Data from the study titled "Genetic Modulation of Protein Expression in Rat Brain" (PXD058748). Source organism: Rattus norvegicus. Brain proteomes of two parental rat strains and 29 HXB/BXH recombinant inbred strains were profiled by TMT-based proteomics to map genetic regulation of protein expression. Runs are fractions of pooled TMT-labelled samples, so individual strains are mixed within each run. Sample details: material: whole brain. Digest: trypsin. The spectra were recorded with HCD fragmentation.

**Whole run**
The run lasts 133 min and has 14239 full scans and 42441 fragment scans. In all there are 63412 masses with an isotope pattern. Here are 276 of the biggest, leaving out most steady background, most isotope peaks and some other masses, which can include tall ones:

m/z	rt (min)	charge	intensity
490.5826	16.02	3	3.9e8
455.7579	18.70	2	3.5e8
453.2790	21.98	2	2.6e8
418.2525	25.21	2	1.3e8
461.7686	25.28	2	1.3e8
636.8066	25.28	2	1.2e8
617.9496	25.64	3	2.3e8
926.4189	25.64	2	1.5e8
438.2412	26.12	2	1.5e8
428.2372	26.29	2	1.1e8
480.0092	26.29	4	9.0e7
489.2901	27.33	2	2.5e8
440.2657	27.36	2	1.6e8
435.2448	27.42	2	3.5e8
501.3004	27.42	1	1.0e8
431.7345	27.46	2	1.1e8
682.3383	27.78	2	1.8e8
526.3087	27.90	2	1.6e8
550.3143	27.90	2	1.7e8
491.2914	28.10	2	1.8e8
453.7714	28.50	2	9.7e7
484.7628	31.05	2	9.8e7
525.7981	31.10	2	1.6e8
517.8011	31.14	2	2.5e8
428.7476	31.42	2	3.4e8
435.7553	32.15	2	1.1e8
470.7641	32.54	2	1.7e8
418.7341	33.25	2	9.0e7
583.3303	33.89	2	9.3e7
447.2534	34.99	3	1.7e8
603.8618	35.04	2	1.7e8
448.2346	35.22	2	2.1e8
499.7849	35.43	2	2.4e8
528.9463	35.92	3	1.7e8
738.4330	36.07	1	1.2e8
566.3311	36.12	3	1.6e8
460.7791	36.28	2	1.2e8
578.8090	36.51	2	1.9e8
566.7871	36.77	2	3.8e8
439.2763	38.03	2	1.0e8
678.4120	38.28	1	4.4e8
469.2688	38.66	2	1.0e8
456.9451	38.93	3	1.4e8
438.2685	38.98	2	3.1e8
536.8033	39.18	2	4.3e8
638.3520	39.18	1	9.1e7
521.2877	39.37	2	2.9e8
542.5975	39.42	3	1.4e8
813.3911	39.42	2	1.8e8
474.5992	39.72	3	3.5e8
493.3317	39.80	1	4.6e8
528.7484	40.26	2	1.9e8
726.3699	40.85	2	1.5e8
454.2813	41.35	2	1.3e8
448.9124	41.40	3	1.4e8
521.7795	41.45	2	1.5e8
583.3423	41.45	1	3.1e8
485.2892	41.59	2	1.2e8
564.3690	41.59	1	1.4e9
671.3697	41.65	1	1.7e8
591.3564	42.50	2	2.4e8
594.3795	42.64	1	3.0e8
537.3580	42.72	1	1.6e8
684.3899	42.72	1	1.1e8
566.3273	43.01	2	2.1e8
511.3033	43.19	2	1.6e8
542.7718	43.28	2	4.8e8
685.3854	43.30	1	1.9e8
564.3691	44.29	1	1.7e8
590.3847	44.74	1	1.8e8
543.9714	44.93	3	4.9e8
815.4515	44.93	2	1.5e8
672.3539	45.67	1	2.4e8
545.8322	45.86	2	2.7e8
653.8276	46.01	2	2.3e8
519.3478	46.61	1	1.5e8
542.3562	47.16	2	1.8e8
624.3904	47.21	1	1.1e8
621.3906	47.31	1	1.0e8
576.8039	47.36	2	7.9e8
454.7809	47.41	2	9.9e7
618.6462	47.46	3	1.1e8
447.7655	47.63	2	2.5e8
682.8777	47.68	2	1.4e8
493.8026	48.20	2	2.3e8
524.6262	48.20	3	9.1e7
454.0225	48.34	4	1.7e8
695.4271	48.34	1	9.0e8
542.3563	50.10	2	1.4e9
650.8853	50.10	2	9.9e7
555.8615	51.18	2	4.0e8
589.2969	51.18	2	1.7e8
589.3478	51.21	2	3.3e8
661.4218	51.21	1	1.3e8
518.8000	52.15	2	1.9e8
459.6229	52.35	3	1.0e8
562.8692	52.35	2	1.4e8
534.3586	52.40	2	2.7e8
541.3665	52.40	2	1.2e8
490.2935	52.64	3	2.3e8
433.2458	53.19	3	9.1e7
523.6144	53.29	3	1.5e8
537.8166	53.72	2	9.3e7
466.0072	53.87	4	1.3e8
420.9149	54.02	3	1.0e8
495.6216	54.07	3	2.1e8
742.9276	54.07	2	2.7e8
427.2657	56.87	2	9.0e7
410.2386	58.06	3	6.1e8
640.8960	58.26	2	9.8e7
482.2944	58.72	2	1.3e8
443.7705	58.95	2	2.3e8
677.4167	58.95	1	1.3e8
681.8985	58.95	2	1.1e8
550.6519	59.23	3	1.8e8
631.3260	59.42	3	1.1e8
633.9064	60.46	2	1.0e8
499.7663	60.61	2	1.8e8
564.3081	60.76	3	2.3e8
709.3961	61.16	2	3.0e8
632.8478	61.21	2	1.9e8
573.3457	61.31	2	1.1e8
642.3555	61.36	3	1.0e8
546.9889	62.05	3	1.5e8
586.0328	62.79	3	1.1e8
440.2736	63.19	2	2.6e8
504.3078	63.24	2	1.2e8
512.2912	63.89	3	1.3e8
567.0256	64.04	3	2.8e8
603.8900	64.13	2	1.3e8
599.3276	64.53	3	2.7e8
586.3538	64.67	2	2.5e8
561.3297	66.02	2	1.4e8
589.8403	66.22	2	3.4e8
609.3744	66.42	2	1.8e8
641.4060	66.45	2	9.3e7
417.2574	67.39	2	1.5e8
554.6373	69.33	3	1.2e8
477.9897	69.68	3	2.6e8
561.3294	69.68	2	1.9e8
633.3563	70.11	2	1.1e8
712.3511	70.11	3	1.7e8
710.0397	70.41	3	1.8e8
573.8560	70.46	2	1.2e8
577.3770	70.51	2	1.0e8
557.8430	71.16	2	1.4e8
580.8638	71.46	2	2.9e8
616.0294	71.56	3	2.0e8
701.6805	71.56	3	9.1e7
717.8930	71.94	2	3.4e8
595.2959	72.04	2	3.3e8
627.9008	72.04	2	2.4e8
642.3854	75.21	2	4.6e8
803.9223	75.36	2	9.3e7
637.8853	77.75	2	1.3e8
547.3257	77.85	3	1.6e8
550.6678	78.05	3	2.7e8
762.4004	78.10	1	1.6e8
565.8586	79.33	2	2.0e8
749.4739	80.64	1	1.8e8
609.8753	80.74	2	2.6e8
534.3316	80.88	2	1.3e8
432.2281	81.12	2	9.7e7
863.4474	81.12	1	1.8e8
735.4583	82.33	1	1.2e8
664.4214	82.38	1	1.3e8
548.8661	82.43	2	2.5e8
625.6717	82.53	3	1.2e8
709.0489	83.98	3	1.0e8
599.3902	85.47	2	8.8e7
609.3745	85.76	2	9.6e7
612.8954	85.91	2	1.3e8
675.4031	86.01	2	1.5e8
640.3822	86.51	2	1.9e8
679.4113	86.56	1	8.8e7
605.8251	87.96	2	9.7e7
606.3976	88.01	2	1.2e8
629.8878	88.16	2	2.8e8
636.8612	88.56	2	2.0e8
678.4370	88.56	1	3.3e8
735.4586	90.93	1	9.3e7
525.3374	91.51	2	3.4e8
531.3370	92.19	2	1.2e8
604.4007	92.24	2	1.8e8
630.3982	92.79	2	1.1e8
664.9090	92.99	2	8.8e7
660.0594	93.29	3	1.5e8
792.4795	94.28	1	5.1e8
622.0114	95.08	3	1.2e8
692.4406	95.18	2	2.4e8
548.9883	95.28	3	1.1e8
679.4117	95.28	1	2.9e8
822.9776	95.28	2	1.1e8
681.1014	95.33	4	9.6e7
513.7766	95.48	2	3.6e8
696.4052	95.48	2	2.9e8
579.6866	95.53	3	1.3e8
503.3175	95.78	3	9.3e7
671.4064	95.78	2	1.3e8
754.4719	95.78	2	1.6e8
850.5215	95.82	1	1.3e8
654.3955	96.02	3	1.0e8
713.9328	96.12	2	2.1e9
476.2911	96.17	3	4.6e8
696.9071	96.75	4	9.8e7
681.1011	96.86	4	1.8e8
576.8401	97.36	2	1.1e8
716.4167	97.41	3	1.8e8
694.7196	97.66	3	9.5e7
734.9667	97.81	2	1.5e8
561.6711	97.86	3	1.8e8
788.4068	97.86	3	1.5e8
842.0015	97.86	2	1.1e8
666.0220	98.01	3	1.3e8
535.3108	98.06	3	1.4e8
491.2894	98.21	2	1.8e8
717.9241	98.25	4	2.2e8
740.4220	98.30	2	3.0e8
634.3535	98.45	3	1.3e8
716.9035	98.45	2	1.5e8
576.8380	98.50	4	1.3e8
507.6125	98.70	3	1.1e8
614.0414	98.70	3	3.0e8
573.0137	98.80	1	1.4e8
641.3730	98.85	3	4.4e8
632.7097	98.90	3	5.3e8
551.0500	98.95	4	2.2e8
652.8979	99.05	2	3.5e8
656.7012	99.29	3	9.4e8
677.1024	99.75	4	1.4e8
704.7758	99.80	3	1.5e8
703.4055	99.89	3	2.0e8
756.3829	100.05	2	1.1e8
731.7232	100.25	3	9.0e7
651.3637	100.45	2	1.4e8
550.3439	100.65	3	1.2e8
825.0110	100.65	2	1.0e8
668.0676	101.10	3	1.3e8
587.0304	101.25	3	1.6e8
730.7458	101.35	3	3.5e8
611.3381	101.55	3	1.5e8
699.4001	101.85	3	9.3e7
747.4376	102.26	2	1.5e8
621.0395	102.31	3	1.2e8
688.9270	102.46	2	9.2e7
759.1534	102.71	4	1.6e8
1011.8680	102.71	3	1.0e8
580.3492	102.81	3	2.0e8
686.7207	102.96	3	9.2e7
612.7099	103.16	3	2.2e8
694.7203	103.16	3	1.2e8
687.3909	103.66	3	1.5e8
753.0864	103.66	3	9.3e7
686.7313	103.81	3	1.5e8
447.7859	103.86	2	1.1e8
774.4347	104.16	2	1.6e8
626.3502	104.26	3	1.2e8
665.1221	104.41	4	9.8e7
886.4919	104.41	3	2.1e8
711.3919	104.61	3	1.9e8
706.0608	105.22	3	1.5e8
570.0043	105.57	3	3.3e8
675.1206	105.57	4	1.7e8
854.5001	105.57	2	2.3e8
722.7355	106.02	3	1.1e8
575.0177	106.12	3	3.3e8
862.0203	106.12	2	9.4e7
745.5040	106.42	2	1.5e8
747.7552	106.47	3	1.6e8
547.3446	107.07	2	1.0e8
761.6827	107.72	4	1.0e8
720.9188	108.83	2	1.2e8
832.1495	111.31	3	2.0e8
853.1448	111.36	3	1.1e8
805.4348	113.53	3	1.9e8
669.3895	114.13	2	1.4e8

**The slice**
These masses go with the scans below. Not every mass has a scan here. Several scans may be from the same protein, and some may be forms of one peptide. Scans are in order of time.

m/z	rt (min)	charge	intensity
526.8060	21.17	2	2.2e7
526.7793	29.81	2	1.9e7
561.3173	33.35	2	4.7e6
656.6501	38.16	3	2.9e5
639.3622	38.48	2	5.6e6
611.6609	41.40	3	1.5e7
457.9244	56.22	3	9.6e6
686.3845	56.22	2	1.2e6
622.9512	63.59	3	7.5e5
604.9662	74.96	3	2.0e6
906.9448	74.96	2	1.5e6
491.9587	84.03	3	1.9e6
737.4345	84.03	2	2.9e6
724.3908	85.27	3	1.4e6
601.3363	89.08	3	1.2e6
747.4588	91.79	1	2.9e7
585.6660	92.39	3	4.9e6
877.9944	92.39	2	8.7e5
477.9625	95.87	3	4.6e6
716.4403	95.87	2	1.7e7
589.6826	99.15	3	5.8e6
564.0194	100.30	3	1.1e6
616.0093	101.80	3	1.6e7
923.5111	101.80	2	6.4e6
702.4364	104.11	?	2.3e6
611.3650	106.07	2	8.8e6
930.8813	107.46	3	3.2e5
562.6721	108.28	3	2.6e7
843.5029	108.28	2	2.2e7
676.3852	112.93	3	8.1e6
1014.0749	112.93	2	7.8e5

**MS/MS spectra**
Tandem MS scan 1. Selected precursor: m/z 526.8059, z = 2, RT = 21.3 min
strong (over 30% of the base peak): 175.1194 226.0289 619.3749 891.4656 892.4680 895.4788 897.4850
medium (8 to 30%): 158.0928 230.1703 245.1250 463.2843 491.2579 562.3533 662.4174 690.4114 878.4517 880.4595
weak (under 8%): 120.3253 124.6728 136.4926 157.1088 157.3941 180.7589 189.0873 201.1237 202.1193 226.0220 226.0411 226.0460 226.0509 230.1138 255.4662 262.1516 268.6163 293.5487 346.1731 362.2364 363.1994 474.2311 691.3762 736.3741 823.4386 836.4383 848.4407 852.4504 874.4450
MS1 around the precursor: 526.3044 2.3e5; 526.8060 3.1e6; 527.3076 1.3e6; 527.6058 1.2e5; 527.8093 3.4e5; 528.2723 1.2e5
Ion assignments:
y1+ +R 175.12
y2+ +S 262.15
y3+ +T 363.20
y5+ +GA 491.26
y7+ +TV 691.38
b1+ +[TMTpro]-G 362.24
b2+ +T 463.28
b3+ +V 562.35
b4+ +G 619.37
b5+ +A 690.41
y1-H2O+ 157.11
y1-NH3+ 158.09
y2-NH3+ 245.13
y3-NH3+ 346.17
y5-NH3+ 474.23
a5+ 662.42
int GAT 230.11
Candidate peptides:
- [TMTpro]-GTVGATSR (prob. 99%)
Source protein: Microtubule-associated protein 1S (Map1s, P0C5W1)

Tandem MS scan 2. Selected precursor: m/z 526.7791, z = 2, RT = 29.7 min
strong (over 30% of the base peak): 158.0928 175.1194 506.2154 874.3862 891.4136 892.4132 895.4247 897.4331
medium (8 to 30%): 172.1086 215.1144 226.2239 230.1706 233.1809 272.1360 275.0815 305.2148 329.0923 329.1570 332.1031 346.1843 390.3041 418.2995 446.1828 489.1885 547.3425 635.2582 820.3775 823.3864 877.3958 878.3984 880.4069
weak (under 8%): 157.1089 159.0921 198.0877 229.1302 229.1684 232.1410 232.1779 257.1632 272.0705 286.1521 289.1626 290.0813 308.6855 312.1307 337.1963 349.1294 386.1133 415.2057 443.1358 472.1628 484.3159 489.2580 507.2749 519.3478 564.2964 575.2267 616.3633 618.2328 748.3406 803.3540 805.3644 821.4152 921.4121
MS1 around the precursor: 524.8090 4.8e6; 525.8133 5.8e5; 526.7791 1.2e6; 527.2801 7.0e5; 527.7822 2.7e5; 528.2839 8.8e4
Ion assignments:
y1+ +R 175.12
y2+ +G 232.14
y3+ +G 289.16
y4+ +G 346.18
y5+ +C[Carbamidomethyl] 506.22
y6+ +E 635.26
b1+ +[TMTpro]-L 418.30
b2+ +E 547.34
b5+ +C[Carbamidomethyl]GG 821.42
y1-H2O+ 157.11
y1-NH3+ 158.09
y2-NH3+ 215.11
y3-NH3+ 272.14
y4-NH3+ 329.16
y5-NH3+ 489.19
y6-NH3+ 618.23
a1+ 390.30
a2+ 519.35
int C[Carbamidomethyl]GG 275.08
int C[Carbamidomethyl]GGG 332.10
tag ion 305.21
Candidate peptides:
- [TMTpro]-LEC[Carbamidomethyl]GGGR (prob. 90%)
Source protein: Aldehyde dehydrogenase 1A1 (Aldh1a1, P51647) (or a close relative)

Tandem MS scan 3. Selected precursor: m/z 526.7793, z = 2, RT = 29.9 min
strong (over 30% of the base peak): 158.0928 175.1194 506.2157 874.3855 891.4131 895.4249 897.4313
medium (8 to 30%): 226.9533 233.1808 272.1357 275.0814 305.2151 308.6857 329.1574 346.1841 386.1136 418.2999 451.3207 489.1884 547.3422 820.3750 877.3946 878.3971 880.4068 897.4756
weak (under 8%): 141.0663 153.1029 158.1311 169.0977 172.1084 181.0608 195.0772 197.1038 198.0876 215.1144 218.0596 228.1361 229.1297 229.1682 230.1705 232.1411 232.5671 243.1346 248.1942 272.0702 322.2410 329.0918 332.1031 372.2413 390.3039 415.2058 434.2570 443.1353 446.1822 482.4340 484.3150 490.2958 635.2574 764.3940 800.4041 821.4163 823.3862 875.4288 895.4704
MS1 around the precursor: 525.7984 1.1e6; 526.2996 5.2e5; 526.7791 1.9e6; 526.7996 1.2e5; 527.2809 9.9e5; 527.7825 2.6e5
The same precursor as scan 2 and at about the same time. Shared peaks include scan 2's b1+, b2+, b5+, y1+, y2+, y4+, y5+ and y6+.
Ion assignments:
y1+ +R 175.12
y2+ +G 232.14
y4+ +GG 346.18
y5+ +C[Carbamidomethyl] 506.22
y6+ +E 635.26
b1+ +[TMTpro]-L 418.30
b2+ +E 547.34
b4+ +C[Carbamidomethyl]G 764.39
b5+ +G 821.42
y1-NH3+ 158.09
y2-NH3+ 215.11
y3-NH3+ 272.14
y4-NH3+ 329.16
y5-NH3+ 489.19
a1+ 390.30
int C[Carbamidomethyl]GG 275.08
int C[Carbamidomethyl]GGG 332.10
tag ion 305.22
Candidate peptides:
- [TMTpro]-LEC[Carbamidomethyl]GGGR (prob. 85%)
Source protein: Aldehyde dehydrogenase 1A1 (Aldh1a1, P51647) (or a close relative)

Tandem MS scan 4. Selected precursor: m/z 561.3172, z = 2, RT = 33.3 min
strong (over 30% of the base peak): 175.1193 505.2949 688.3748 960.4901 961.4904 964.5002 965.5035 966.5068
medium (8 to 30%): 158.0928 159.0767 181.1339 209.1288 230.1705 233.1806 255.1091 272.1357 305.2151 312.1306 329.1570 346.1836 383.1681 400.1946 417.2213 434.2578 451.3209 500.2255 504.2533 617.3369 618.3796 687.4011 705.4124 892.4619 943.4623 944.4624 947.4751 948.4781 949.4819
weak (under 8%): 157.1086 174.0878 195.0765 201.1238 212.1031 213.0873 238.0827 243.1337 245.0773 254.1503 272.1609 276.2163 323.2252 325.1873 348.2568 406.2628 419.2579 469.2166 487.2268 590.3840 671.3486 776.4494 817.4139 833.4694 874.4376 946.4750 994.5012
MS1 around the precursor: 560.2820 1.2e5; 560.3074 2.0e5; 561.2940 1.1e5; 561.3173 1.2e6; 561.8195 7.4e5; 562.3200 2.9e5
Ion assignments:
y1+ +R 175.12
y3+ +GN 346.18
y4+ +A 417.22
y5+ +S 504.25
y6+ +L 617.34
y7+ +A 688.37
b1+ +[TMTpro]-E 434.26
b2+ +A 505.29
b3+ +L 618.38
b4+ +S 705.41
b5+ +A 776.45
b6+ +G 833.47
y1-H2O+ 157.11
y1-NH3+ 158.09
y2-NH3+ 272.14
y3-NH3+ 329.16
y4-NH3+ 400.19
y5-NH3+ 487.23
y7-NH3+ 671.35
b4-H2O+ 687.40
a1+ 406.26
a3+ 590.38
int ALS-H2O 254.15
int ALS 272.16
tag ion 305.22
Candidate peptides:
- [TMTpro]-EALSAGNR (prob. 99%)
Source protein: DnaJ homolog subfamily B member 14 (Dnajb14, A6HW09)

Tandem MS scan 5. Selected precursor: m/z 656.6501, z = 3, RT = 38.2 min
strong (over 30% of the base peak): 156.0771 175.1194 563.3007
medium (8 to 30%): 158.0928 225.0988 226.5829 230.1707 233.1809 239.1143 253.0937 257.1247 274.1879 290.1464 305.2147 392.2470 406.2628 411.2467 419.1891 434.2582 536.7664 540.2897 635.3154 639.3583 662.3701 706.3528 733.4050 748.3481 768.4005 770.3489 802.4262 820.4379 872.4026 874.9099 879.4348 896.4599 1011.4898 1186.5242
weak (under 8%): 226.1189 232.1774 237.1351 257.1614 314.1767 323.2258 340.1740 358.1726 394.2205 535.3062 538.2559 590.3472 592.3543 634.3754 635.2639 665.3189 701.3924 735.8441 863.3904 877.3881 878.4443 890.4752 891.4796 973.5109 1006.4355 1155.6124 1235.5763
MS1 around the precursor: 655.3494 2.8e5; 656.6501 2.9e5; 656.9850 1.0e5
Ion assignments:
y1+ +R 175.12
y2+ +D 290.15
y3+ +E 419.19
y5+ +SE 635.26
y6+ +L 748.35
y7+ +E 877.39
y8+ +E 1006.44
b1+ +[TMTpro]-E 434.26
y1-NH3+ 158.09
y10-CH4SO+ 1186.52
b3-NH3+ 701.39
a1+ 406.26
p-CH4SO+++ 635.32
tag ion 305.21
Candidate peptides:
- [TMTpro]-EQRPM[Oxidation]EELSEEDR (prob. 99%)
Source protein: Formin-like 1 (Fmnl1, A0A8I5ZYX6)

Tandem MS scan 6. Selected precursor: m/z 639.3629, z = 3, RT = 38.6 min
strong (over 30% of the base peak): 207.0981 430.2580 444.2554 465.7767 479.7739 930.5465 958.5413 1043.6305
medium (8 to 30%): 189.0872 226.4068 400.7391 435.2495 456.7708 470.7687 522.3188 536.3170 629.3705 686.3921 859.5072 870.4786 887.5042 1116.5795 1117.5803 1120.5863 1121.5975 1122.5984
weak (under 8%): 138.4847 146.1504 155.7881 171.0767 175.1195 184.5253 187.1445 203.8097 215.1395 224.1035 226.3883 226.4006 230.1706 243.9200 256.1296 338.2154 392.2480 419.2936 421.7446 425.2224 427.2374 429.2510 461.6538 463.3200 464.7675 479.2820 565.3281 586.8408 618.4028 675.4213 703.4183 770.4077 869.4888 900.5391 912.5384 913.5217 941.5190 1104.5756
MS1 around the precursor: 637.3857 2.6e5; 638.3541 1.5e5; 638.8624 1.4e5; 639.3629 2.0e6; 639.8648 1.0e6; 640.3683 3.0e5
Ion assignments: -
Candidate peptides: unassigned

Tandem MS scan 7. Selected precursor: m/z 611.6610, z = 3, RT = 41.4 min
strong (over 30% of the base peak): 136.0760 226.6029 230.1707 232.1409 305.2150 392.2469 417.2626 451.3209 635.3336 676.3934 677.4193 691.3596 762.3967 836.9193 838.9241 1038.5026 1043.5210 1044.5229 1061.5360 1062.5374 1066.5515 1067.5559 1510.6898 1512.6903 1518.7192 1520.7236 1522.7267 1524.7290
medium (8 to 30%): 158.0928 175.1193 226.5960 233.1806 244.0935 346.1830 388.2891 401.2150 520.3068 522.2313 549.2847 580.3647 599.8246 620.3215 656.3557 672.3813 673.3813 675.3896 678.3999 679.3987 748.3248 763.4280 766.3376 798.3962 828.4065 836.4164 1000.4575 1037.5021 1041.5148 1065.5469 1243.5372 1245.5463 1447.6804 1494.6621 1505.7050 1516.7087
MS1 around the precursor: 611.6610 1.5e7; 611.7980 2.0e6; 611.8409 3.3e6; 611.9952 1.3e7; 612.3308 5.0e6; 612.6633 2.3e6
Ion assignments:
y1+ +K[TMTpro] 451.32
y2+ +E 580.36
y3+ +P 677.42
y4++ +R 417.26
y7++ +YSD 599.82
b1+ +[TMTpro]-S 392.25
b2+ +Q 520.31
b3+ +D 635.33
b4+ +Y 798.40
b6+ +SD 1000.46
int YSDR 522.23
imm Y 136.08
tag ion 305.22
Candidate peptides:
- [TMTpro]-SQDYSDRPEK[TMTpro] (prob. 99%)
Source protein: Regulating synaptic membrane exocytosis protein 1 (Rims1, Q9JIR4)

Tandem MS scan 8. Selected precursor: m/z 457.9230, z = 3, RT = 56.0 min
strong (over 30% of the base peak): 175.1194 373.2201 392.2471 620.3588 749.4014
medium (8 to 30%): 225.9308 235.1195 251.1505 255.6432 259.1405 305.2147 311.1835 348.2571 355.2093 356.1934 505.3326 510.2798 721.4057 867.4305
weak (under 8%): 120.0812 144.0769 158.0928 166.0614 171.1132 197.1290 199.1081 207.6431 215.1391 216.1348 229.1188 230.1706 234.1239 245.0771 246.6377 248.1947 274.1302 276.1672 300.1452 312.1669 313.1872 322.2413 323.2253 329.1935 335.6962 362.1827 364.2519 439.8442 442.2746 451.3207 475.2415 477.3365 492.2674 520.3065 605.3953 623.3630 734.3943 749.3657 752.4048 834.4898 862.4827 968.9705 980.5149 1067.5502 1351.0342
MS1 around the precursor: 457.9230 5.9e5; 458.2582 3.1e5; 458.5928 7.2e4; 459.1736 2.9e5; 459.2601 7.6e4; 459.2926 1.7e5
Ion assignments:
y1+ +R 175.12
y2+ +T 276.17
y3+ +P 373.22
y4+ +H 510.28
y4++ 255.64
y5+ +I 623.36
y6+ +E 752.40
y7+ +D 867.43
y8+ +L 980.51
b1+ +[TMTpro]-S 392.25
b2+ +L 505.33
b3+ +D 620.36
b4+ +E 749.40
b5+ +I 862.48
y1-NH3+ 158.09
y2-NH3+ 259.14
y3-H2O+ 355.21
y3-NH3+ 356.19
y4-H2O+ 492.27
y4-H2O++ 246.64
y6-H2O+ 734.39
a1+ 364.25
a2+ 477.34
a4+ 721.41
a5+ 834.49
int PT-CO 171.11
int PT 199.11
int LD 229.12
int HP 235.12
int DE 245.08
int IH 251.15
tag ion 305.21
Candidate peptides:
- [TMTpro]-SLDEIHPTR (prob. 99%)
Source protein: Regulating synaptic membrane exocytosis protein 1 (Rims1, Q9JIR4)

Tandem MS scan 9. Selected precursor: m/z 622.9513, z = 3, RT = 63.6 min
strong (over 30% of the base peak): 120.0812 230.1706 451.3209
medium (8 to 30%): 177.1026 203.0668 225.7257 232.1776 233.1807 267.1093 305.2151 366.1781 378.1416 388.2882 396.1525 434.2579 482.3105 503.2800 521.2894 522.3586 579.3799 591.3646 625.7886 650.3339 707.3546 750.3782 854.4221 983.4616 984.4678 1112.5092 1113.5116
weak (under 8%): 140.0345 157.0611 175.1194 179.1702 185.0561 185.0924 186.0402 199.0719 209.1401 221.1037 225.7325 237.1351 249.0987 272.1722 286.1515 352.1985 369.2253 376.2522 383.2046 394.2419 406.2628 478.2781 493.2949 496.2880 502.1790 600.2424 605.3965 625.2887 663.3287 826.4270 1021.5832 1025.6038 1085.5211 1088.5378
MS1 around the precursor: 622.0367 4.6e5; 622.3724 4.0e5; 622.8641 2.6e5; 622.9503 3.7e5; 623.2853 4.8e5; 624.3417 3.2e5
Ion assignments:
b1+ +[TMTpro]-E 434.26
b2+ +S 521.29
b3+ +E 650.33
b4+ +G 707.35
b5+ +F 854.42
b6+ +E 983.46
b7+ +E 1112.51
b8++ +H 625.29
y2-NH3+ 203.07
y5-NH3+ 502.18
b2-H2O+ 503.28
a1+ 406.26
a2+ 493.29
a5+ 826.43
int EHV 366.18
int EEH-H2O 378.14
int EEH 396.15
imm F 120.08
tag ion 305.22
b6+ 13C 984.47
b7+ 13C 1113.51
Candidate peptides:
- [TMTpro]-ESEGFEEHVPSDNS (prob. 99%)
Source protein: Protein yippee-like (Ypel5, A6HA10)

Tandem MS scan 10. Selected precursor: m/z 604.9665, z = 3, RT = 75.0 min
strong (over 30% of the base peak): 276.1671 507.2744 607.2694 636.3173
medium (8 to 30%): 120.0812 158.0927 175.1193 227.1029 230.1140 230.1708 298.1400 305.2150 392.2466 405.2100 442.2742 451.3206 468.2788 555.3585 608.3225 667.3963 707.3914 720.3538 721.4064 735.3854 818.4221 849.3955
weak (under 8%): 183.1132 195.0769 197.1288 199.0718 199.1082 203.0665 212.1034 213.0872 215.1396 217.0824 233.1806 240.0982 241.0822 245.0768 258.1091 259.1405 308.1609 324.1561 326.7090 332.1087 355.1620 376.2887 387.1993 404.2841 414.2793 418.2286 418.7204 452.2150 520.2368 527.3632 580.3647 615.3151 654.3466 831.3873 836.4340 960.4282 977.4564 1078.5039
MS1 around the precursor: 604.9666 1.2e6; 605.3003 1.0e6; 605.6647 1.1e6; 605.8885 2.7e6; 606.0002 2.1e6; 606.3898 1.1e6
Ion assignments:
y1+ +R 175.12
y2+ +T 276.17
y3+ +E 405.21
y4+ +D 520.24
y5+ +S 607.27
y6+ +I 720.35
y7+ +E 849.40
y8+ +Q 977.46
y9+ +T 1078.50
b1+ +[TMTpro]-S 392.25
b2+ +D 507.27
b3+ +E 636.32
b4+ +V 735.39
b5+ +T 836.43
y1-NH3+ 158.09
y2-NH3+ 259.14
y3-H2O+ 387.20
y7-H2O+ 831.39
y8-NH3+ 960.43
b5-H2O+ 818.42
a3+ 608.32
a4+ 707.39
int SD 203.07
int TQ-H2O 212.10
int DE-CO 217.08
int TQ 230.11
int QE-H2O 240.10
int DE 245.08
int QE 258.11
int SDE 332.11
tag ion 305.22
Candidate peptides:
- [TMTpro]-SDEVTQEISDETR (prob. 99%)
Source protein: Mitogen-activated protein kinase kinase kinase kinase (Map4k5, A0A8I6AJ75)

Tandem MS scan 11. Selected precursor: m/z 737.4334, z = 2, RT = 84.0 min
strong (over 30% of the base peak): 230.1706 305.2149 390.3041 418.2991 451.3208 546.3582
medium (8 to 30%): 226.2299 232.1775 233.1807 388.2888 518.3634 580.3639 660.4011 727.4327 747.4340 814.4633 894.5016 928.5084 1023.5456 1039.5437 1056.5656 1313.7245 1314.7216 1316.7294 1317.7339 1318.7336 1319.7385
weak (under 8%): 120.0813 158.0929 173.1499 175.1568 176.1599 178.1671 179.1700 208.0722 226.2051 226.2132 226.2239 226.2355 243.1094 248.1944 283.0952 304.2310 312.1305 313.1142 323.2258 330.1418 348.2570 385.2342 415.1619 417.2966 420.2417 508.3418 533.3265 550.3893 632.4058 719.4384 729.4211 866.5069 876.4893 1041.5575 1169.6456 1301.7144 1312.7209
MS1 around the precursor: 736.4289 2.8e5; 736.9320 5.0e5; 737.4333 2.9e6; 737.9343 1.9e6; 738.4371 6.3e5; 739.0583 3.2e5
Ion assignments:
y1+ +K[TMTpro] 451.32
y2+ +E 580.36
y3+ +F 727.43
y4+ +S 814.46
y5+ +N 928.51
y6+ +Q 1056.57
b1+ +[TMTpro]-I 418.30
b2+ +Q 546.36
b3+ +N 660.40
b4+ +S 747.43
b5+ +F 894.50
b6+ +E 1023.55
y6-NH3+ 1039.54
b4-H2O+ 729.42
b5-H2O+ 876.49
a1+ 390.30
a2+ 518.36
a3+ 632.41
a4+ 719.44
a5+ 866.51
int QN 243.11
int QNS-H2O 312.13
int QNS 330.14
imm F 120.08
tag ion 305.21
Candidate peptides:
- [TMTpro]-IQNSFEK[TMTpro] (prob. 99%)
Source protein: Glycogen debranching enzyme (Agl, A6HVA9)

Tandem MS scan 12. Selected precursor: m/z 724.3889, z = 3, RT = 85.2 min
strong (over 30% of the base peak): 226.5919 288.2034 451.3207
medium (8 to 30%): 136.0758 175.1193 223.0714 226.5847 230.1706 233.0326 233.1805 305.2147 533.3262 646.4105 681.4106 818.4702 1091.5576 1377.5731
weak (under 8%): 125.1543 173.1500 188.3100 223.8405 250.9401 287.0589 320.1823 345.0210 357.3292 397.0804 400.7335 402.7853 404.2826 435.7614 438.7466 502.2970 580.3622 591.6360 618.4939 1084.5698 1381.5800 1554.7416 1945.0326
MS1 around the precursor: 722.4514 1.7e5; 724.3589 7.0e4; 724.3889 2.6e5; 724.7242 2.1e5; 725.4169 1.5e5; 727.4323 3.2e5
Ion assignments:
y1+ +K[TMTpro] 451.32
y2+ +E 580.36
y3+ +T 681.41
y4+ +H 818.47
b1+ +[TMTpro]-V 404.28
b2+ +E 533.33
b3+ +I 646.41
b7+ 1091.56
y4-H2O++ 400.73
imm Y 136.08
tag ion 305.21
Candidate peptides:
- [TMTpro]-VEINDSEVYHTEK[TMTpro] (prob. 98%)
Source protein: Rho guanine nucleotide exchange factor 11 (Arhgef11, Q9ES67)

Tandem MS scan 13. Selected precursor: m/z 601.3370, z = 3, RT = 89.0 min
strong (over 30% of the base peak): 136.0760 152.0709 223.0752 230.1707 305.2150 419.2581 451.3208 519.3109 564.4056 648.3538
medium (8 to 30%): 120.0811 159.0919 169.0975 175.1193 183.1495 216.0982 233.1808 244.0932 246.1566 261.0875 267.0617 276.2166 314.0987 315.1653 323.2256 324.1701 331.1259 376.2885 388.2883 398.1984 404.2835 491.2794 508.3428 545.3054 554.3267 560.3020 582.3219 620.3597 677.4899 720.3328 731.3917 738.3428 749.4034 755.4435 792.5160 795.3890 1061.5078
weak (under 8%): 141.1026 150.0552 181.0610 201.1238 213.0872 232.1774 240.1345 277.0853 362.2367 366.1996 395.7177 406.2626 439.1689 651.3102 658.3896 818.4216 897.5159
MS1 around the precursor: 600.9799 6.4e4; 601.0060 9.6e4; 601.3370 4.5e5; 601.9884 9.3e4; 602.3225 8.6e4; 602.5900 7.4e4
Ion assignments:
y1+ +K[TMTpro] 451.32
y2+ +I 564.41
y3+ +I 677.49
y4+ +D 792.52
b1+ +[TMTpro]-V 404.28
b2+ +D 519.31
b3+ +E 648.35
b4+ +M[Oxidation] 795.39
b4-CH4SO+ 731.39
b5-CH4SO+ 818.42
b7-CH4SO+ 1061.51
a1+ 376.29
a3+ 620.36
int SQD 331.13
tag ion 305.22
Candidate peptides:
- [TMTpro]-VDEM[Oxidation]SQDIIK[TMTpro] (prob. 99%)
Source protein: Eukaryotic translation initiation factor 3 subunit H (Eif3h, Q6P9U8)

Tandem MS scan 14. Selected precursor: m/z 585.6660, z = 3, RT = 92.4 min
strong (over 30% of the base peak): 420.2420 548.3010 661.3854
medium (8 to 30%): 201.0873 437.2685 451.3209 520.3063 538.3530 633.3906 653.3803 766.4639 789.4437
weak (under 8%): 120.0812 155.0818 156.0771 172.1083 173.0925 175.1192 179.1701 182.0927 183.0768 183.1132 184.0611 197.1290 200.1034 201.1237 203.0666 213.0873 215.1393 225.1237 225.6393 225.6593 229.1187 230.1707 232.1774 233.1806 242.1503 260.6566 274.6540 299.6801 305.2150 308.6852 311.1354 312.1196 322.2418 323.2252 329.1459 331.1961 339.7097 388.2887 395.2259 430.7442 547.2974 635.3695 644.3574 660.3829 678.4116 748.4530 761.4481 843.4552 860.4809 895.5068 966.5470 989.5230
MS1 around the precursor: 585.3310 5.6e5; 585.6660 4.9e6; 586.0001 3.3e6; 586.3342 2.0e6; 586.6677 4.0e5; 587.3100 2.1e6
Ion assignments:
y1+ +K[TMTpro] 451.32
y2+ +S 538.35
y3+ +D 653.38
y4+ +L 766.46
y5+ +E 895.51
y6+ +A 966.55
b1+ +[TMTpro]-D 420.24
b2+ +Q 548.30
b3+ +I 661.39
b4+ +Q 789.44
b5+ +A 860.48
b6+ +E 989.52
y3-H2O+ 635.37
y4-H2O+ 748.45
b3-NH3+ 644.36
b5-NH3+ 843.46
a2+ 520.31
a3+ 633.39
a4+ 761.45
int QA-CO 172.11
int AE-CO 173.09
int AE-H2O 183.08
int QA 200.10
int AE 201.09
int LD-CO 201.12
int DS 203.07
int LD 229.12
int QI 242.15
int QAE-H2O 311.14
int QAE 329.15
tag ion 305.22
Candidate peptides:
- [TMTpro]-DQIQAELDSK[TMTpro] (prob. 99%)
Source protein: Sorting nexin 7 (Snx7, F7EXP7)

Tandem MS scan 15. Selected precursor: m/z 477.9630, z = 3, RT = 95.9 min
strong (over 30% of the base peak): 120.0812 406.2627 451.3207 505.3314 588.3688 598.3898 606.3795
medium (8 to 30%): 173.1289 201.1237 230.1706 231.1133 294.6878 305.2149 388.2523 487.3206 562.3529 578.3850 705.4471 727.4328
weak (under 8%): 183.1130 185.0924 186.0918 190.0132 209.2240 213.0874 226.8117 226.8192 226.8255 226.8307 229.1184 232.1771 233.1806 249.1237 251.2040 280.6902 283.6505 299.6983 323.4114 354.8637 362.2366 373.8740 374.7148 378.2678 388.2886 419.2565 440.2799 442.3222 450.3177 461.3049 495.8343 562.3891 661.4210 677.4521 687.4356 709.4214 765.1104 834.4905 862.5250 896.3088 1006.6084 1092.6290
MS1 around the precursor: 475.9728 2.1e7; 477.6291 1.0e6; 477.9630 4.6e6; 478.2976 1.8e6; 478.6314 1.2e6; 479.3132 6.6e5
Ion assignments:
y1+ +K[TMTpro] 451.32
y2+ +F 598.39
y2++ 299.70
y3+ +E 727.43
b1+ +[TMTpro]-T 406.26
b2+ +V 505.33
b3+ +T 606.38
b4+ +V 705.45
b5+ +E 834.49
y3-H2O+ 709.42
b2-H2O+ 487.32
b3-H2O+ 588.37
b4-H2O+ 687.44
a1+ 378.27
a3+ 578.39
a4+ 677.45
int VT-CO 173.13
int VT-H2O 183.11
int VT 201.12
int VE 229.12
imm F 120.08
tag ion 305.21
Candidate peptides:
- [TMTpro]-TVTVEFK[TMTpro] (prob. 95%)
Source protein: SEC24 homolog C, COPII coat complex component (Sec24c, A0A0G2K626)

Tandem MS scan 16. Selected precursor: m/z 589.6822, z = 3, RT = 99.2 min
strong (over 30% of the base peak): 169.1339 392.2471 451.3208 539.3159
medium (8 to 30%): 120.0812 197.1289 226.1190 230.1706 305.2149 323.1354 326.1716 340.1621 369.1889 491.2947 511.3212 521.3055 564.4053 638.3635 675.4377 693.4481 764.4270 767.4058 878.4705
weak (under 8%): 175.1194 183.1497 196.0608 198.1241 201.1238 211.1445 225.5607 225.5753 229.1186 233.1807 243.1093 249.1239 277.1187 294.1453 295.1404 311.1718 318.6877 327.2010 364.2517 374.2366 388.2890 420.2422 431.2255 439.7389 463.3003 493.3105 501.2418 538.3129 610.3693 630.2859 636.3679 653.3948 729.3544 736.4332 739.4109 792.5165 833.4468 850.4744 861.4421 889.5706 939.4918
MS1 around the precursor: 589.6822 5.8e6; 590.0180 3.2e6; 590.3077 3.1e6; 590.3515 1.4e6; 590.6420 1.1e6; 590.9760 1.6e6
Ion assignments:
y1+ +K[TMTpro] 451.32
y2+ +L 564.41
y3+ +E 693.45
y4+ +V 792.52
y5+ +P 889.57
b1+ +[TMTpro]-S 392.25
b2+ +F 539.32
b3+ +P 636.37
b4+ +Q 764.43
b5+ +N 878.47
y3-H2O+ 675.44
b2-H2O+ 521.31
b5-NH3+ 861.44
a1+ 364.25
a2+ 511.32
a4+ 736.43
a5+ 850.47
int PV-CO 169.13
int PV 197.13
int PQ-CO 198.12
int VE-CO 201.12
int PQ 226.12
int VE 229.12
int QN 243.11
int NPV 311.17
int PVE 326.17
int PQN 340.16
imm F 120.08
tag ion 305.21
Candidate peptides:
- [TMTpro]-SFPQNPVELK[TMTpro] (prob. 99%)
Source protein: Microtubule-actin cross-linking factor 1 (Macf1, D3ZHV2)

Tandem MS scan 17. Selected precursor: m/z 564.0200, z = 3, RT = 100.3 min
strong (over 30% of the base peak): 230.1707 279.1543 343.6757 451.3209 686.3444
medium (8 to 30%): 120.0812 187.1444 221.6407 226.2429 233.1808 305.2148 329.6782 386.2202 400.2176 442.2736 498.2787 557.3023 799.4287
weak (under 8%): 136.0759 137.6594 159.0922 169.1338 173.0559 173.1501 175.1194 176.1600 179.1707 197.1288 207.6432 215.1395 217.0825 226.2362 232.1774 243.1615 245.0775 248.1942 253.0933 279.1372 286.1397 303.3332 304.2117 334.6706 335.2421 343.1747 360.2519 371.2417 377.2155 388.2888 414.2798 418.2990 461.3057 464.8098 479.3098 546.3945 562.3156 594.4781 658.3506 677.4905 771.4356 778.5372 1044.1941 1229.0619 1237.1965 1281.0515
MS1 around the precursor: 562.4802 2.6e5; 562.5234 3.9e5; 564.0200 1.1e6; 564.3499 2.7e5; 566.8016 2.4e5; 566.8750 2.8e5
Ion assignments:
y1+ +K[TMTpro] 451.32
y3+ +LL 677.49
y4+ +T 778.54
b1+ +[TMTpro]-H 442.27
b1++ 221.64
b2+ +D 557.30
b2++ 279.15
b3+ +E 686.34
b3++ 343.68
b4+ +I 799.43
b4++ 400.22
y2-H2O+ 546.39
b3-H2O++ 334.67
b6-H2O++ 498.28
a1+ 414.28
a3+ 658.35
a4+ 771.44
int IT-CO 187.14
int IT-H2O 197.13
int IT 215.14
int DE-CO 217.08
int DE 245.08
tag ion 305.21
Candidate peptides:
- [TMTpro]-HDEIITLLK[TMTpro] (prob. 99%)
Source protein: Glutamate receptor-interacting protein 2 (Grip2, Q9WTW1)

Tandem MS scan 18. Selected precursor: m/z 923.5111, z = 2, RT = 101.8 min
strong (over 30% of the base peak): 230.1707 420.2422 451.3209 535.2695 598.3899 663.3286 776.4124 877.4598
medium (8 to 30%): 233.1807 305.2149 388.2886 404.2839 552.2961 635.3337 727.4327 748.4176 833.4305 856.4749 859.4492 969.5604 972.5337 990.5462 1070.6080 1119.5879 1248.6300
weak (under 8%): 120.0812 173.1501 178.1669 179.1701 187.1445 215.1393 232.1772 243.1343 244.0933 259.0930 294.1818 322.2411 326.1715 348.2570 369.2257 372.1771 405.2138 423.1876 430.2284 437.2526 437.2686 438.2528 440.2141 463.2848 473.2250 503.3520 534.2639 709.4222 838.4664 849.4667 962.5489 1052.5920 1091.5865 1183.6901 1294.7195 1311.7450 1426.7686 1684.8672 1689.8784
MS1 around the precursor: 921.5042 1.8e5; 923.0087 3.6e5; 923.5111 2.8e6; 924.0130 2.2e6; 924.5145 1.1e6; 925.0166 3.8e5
Ion assignments:
y1+ +K[TMTpro] 451.32
y2+ +F 598.39
y3+ +E 727.43
y4+ +E 856.47
y5+ +L 969.56
y6+ +T 1070.61
y7+ +I 1183.69
y8+ +Q 1311.75
y9+ +D 1426.77
b1+ +[TMTpro]-D 420.24
b2+ +D 535.27
b3+ +Q 663.33
b4+ +I 776.41
b5+ +T 877.46
b6+ +L 990.55
b7+ +E 1119.59
b8+ +E 1248.63
y3-H2O+ 709.42
y4-H2O+ 838.47
y6-H2O+ 1052.59
y8-NH3+ 1294.72
b5-H2O+ 859.45
b6-H2O+ 972.53
a3+ 635.33
a4+ 748.42
a5+ 849.47
a6+ 962.55
a7+ 1091.59
int IT-CO 187.14
int IT 215.14
int LE 243.13
int DQ 244.09
int EE 259.09
int LEE 372.18
int TLEE 473.23
imm F 120.08
tag ion 305.21
Candidate peptides:
- [TMTpro]-DDQITLEEFK[TMTpro] (prob. 99%)
Source protein: Hippocalcin-like protein 4 (Hpcal4, P35332)

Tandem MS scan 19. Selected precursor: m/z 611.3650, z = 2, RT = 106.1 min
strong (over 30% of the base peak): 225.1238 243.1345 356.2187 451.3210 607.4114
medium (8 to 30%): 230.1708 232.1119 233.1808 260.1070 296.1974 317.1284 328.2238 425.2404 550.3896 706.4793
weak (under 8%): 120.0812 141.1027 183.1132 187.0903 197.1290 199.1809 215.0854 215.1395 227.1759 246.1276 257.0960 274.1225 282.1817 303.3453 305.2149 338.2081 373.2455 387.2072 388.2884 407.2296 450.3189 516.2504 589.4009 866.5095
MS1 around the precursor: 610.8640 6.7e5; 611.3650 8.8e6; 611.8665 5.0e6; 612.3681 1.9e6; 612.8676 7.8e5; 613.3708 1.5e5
Ion assignments:
y1+ +K[TMTpro] 451.32
y2+ +V 550.39
y3+ +G 607.41
y4+ +V 706.48
y5+ +C[Carbamidomethyl] 866.51
b2+ +[Acetyl]-SL 243.13
b3+ +L 356.22
b4+ +C[Carbamidomethyl] 516.25
y3-H2O+ 589.40
b2-H2O+ 225.12
b3-H2O+ 338.21
a2+ 215.14
a3+ 328.22
int LL-CO 199.18
int LL 227.18
int C[Carbamidomethyl]V-CO 232.11
int LC[Carbamidomethyl]-CO 246.13
int C[Carbamidomethyl]V 260.11
int LC[Carbamidomethyl] 274.12
int C[Carbamidomethyl]VG 317.13
int LLC[Carbamidomethyl] 387.21
tag ion 305.21
Candidate peptides:
- [Acetyl]-SLLC[Carbamidomethyl]VGVK[TMTpro] (prob. 99%)
Source protein: Protein unc-13 homolog A (Unc13a, Q62768)

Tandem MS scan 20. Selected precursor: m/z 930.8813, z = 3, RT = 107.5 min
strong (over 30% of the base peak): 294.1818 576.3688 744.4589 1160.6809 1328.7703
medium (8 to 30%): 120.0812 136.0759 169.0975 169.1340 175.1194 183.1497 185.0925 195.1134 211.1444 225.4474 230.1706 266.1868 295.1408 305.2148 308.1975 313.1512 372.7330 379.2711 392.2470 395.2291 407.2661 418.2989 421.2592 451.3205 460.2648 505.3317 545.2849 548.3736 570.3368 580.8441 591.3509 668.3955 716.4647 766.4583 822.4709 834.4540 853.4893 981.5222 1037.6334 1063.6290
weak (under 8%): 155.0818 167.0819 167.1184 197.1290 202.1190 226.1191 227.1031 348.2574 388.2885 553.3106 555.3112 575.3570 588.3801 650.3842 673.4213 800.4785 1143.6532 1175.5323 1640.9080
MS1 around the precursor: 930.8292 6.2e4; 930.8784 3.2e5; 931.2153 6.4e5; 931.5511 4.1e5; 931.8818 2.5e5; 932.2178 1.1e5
Ion assignments:
y1+ +R 175.12
y5+ 570.34
y7+ +PV 766.46
y8+ +S 853.49
y10+ +PI 1063.63
y11+ +P 1160.68
y11++ 580.84
y13+ +PA 1328.77
y16+ +PSQ 1640.91
y23++ 1143.65
b1+ +[TMTpro]-S 392.25
b2+ +L 505.33
b3+ +A 576.37
b4+ +P 673.42
b5+ +A 744.46
b8+ +PPV 1037.63
y5-NH3+ 553.31
a3+ 548.37
a5+ 716.46
int PS-H2O 167.08
int PP-CO 167.12
int AP 169.10
int PV-CO 169.13
int LP-CO 183.15
int PS 185.09
int PP 195.11
int PV 197.13
int LP 211.14
int QP 226.12
int PPV 294.18
int PSQ-H2O 295.14
int PPI 308.20
int PSQ 313.15
int PPIS 395.23
int PPVL 407.27
int PAPPVL 575.36
int PPVLPS 591.35
tag ion 305.21
Candidate peptides:
- [TMTpro]-SLAPAPPVLPSQPAPPISPVPVAQR (prob. 99%)
Source protein: Taperin (Tprn, Q5XHX2)

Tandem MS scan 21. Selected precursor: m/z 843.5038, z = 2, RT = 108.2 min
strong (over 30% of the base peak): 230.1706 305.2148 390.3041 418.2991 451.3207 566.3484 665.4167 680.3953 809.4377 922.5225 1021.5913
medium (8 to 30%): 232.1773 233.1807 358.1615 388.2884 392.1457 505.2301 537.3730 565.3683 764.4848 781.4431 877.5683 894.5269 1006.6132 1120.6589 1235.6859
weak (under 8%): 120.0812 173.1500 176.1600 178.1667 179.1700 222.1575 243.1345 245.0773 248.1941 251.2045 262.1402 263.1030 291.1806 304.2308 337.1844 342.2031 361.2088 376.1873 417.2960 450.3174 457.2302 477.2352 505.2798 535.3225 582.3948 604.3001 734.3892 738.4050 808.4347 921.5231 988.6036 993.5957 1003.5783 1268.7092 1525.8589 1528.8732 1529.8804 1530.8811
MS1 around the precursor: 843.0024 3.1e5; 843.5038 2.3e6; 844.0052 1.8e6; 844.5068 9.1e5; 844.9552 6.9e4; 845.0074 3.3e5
Ion assignments:
y1+ +K[TMTpro] 451.32
y2+ +D 566.35
y3+ +V 665.42
y4+ +V 764.48
y5+ +L 877.57
y6+ +E 1006.61
y8+ +FD 1268.71
b1+ +[TMTpro]-L 418.30
b2+ +F 565.37
b3+ +D 680.40
b4+ +E 809.44
b5+ +L 922.52
b6+ +V 1021.59
b7+ +V 1120.66
b8+ +D 1235.69
y6-H2O+ 988.60
b6-H2O+ 1003.58
a1+ 390.30
a2+ 537.37
a4+ 781.44
a5+ 894.53
a6+ 993.60
int EL 243.13
int DE 245.08
int FD 263.10
int ELV 342.20
int DEL 358.16
int FDE 392.15
int DELV 457.23
int FDEL 505.23
imm F 120.08
tag ion 305.21
Candidate peptides:
- [TMTpro]-LFDELVVDK[TMTpro] (prob. 99%)
Source protein: Alpha-1-inhibitor 3 (A1i3, P14046) (or a close relative)

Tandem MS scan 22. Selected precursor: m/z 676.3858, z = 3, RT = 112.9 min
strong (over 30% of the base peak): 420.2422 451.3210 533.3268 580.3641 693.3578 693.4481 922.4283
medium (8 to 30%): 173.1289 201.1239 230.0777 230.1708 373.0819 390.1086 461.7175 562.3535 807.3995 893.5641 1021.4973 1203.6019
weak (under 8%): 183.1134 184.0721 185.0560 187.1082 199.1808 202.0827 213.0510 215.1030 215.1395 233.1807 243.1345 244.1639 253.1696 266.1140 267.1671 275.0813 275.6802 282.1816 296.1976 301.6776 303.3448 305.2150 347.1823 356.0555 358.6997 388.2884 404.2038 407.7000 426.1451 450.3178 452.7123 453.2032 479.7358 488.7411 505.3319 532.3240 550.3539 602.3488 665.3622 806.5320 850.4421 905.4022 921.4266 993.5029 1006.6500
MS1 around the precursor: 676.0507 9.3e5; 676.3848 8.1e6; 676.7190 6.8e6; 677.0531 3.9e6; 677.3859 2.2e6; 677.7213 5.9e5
Ion assignments:
y1+ +K[TMTpro] 451.32
y2+ +E 580.36
y3+ +L 693.45
y4+ +L 806.53
y5+ +S 893.56
y6+ +L 1006.65
b1+ +[TMTpro]-D 420.24
b2+ +I 533.33
b3+ +C[Carbamidomethyl] 693.36
b4+ +N 807.40
b5+ +D 922.43
b6+ +V 1021.50
y2-H2O+ 562.35
b5-NH3+ 905.40
b8-H2O+ 1203.60
a2+ 505.33
a3+ 665.36
a6+ 993.50
int LS-CO 173.13
int LS-H2O 183.11
int DV-CO 187.11
int LS 201.12
int ND-CO 202.08
int DV 215.10
int LE-CO 215.14
int ND 230.08
int LE 243.13
int C[Carbamidomethyl]N 275.08
int C[Carbamidomethyl]ND 390.11
tag ion 305.22
Candidate peptides:
- [TMTpro]-DIC[Carbamidomethyl]NDVLSLLEK[TMTpro] (prob. 99%)
Source protein: 14-3-3 protein zeta/delta (Ywhaz, P63102)

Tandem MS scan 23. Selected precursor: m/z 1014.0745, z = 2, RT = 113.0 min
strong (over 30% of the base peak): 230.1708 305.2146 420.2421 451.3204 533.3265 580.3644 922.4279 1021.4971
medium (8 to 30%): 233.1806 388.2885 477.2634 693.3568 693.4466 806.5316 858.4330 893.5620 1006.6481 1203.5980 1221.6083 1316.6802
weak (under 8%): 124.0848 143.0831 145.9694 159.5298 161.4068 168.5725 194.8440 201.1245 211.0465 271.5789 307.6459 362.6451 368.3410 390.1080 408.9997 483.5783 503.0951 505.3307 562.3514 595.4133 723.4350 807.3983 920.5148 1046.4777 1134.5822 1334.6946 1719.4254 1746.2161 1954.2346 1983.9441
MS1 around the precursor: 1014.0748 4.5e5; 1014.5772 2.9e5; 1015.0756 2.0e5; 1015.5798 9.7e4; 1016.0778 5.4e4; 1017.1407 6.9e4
The same neutral mass as scan 22, in a different charge state and at about the same time. Recurring here: scan 22's b5+, b6+, y1+, y2+, y3+, y4+, y5+ and y6+.
Ion assignments:
y1+ +K[TMTpro] 451.32
y2+ +E 580.36
y3+ +L 693.45
y4+ +L 806.53
y5+ +S 893.56
y6+ +L 1006.65
b1+ +[TMTpro]-D 420.24
b2+ +I 533.33
b3+ +C[Carbamidomethyl] 693.36
b4+ +N 807.40
b5+ +D 922.43
b6+ +V 1021.50
b7+ +L 1134.58
b8+ +S 1221.61
b9+ +L 1334.69
y2-H2O+ 562.35
b8-H2O+ 1203.60
b9-H2O+ 1316.68
a2+ 505.33
int LS 201.12
int C[Carbamidomethyl]ND 390.11
tag ion 305.21
Candidate peptides:
- [TMTpro]-DIC[Carbamidomethyl]NDVLSLLEK[TMTpro] (prob. 99%)
Source protein: 14-3-3 protein zeta/delta (Ywhaz, P63102)

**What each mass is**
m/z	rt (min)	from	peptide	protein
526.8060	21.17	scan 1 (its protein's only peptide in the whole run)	[TMTpro]-GTVGATSR	Map1s (rests on one peptide)
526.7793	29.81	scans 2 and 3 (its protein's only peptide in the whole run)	[TMTpro]-LEC[Carbamidomethyl]GGGR	Aldh1a1 (or a close relative) (rests on one peptide)
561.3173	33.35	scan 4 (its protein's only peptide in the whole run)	[TMTpro]-EALSAGNR	Dnajb14 (rests on one peptide)
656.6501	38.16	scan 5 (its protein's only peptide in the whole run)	[TMTpro]-EQRPM[Oxidation]EELSEEDR	Fmnl1 (rests on one peptide)
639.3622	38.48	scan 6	unknown	-
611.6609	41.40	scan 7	[TMTpro]-SQDYSDRPEK[TMTpro]	Rims1
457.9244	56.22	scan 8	[TMTpro]-SLDEIHPTR	Rims1
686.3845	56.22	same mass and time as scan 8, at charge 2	[TMTpro]-SLDEIHPTR	Rims1
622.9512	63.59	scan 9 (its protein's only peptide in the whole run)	[TMTpro]-ESEGFEEHVPSDNS	Ypel5 (rests on one peptide)
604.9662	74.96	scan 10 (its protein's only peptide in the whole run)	[TMTpro]-SDEVTQEISDETR	Map4k5 (rests on one peptide)
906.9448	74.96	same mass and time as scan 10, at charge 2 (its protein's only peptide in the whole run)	[TMTpro]-SDEVTQEISDETR	Map4k5 (rests on one peptide)
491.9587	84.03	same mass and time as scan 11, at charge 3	[TMTpro]-IQNSFEK[TMTpro]	Agl
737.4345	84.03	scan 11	[TMTpro]-IQNSFEK[TMTpro]	Agl
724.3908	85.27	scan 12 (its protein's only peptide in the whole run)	[TMTpro]-VEINDSEVYHTEK[TMTpro]	Arhgef11 (rests on one peptide)
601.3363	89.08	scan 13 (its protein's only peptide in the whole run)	[TMTpro]-VDEM[Oxidation]SQDIIK[TMTpro]	Eif3h (rests on one peptide)
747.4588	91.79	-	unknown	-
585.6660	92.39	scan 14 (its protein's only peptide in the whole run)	[TMTpro]-DQIQAELDSK[TMTpro]	Snx7 (rests on one peptide)
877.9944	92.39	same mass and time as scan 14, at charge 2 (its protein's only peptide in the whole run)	[TMTpro]-DQIQAELDSK[TMTpro]	Snx7 (rests on one peptide)
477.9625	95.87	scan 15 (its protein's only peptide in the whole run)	[TMTpro]-TVTVEFK[TMTpro]	Sec24c (rests on one peptide)
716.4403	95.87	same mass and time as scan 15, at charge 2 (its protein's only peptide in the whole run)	[TMTpro]-TVTVEFK[TMTpro]	Sec24c (rests on one peptide)
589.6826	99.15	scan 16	[TMTpro]-SFPQNPVELK[TMTpro]	Macf1
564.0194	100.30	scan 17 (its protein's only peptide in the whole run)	[TMTpro]-HDEIITLLK[TMTpro]	Grip2 (rests on one peptide)
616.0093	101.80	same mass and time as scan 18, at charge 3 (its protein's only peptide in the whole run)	[TMTpro]-DDQITLEEFK[TMTpro]	Hpcal4 (rests on one peptide)
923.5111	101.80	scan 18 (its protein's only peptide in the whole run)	[TMTpro]-DDQITLEEFK[TMTpro]	Hpcal4 (rests on one peptide)
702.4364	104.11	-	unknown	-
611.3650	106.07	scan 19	[Acetyl]-SLLC[Carbamidomethyl]VGVK[TMTpro]	Unc13a
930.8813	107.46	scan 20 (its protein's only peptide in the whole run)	[TMTpro]-SLAPAPPVLPSQPAPPISPVPVAQR	Tprn (rests on one peptide)
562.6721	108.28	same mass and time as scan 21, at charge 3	[TMTpro]-LFDELVVDK[TMTpro]	A1i3 (or a close relative)
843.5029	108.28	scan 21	[TMTpro]-LFDELVVDK[TMTpro]	A1i3 (or a close relative)
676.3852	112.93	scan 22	[TMTpro]-DIC[Carbamidomethyl]NDVLSLLEK[TMTpro]	Ywhaz
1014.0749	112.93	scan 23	[TMTpro]-DIC[Carbamidomethyl]NDVLSLLEK[TMTpro]	Ywhaz

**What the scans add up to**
- Scans 7 and 8: 2 peptides of Regulating synaptic membrane exocytosis protein 1 (Rims1, Q9JIR4). These scans cover residues 346-355 and 991-999 of its 1615 residues.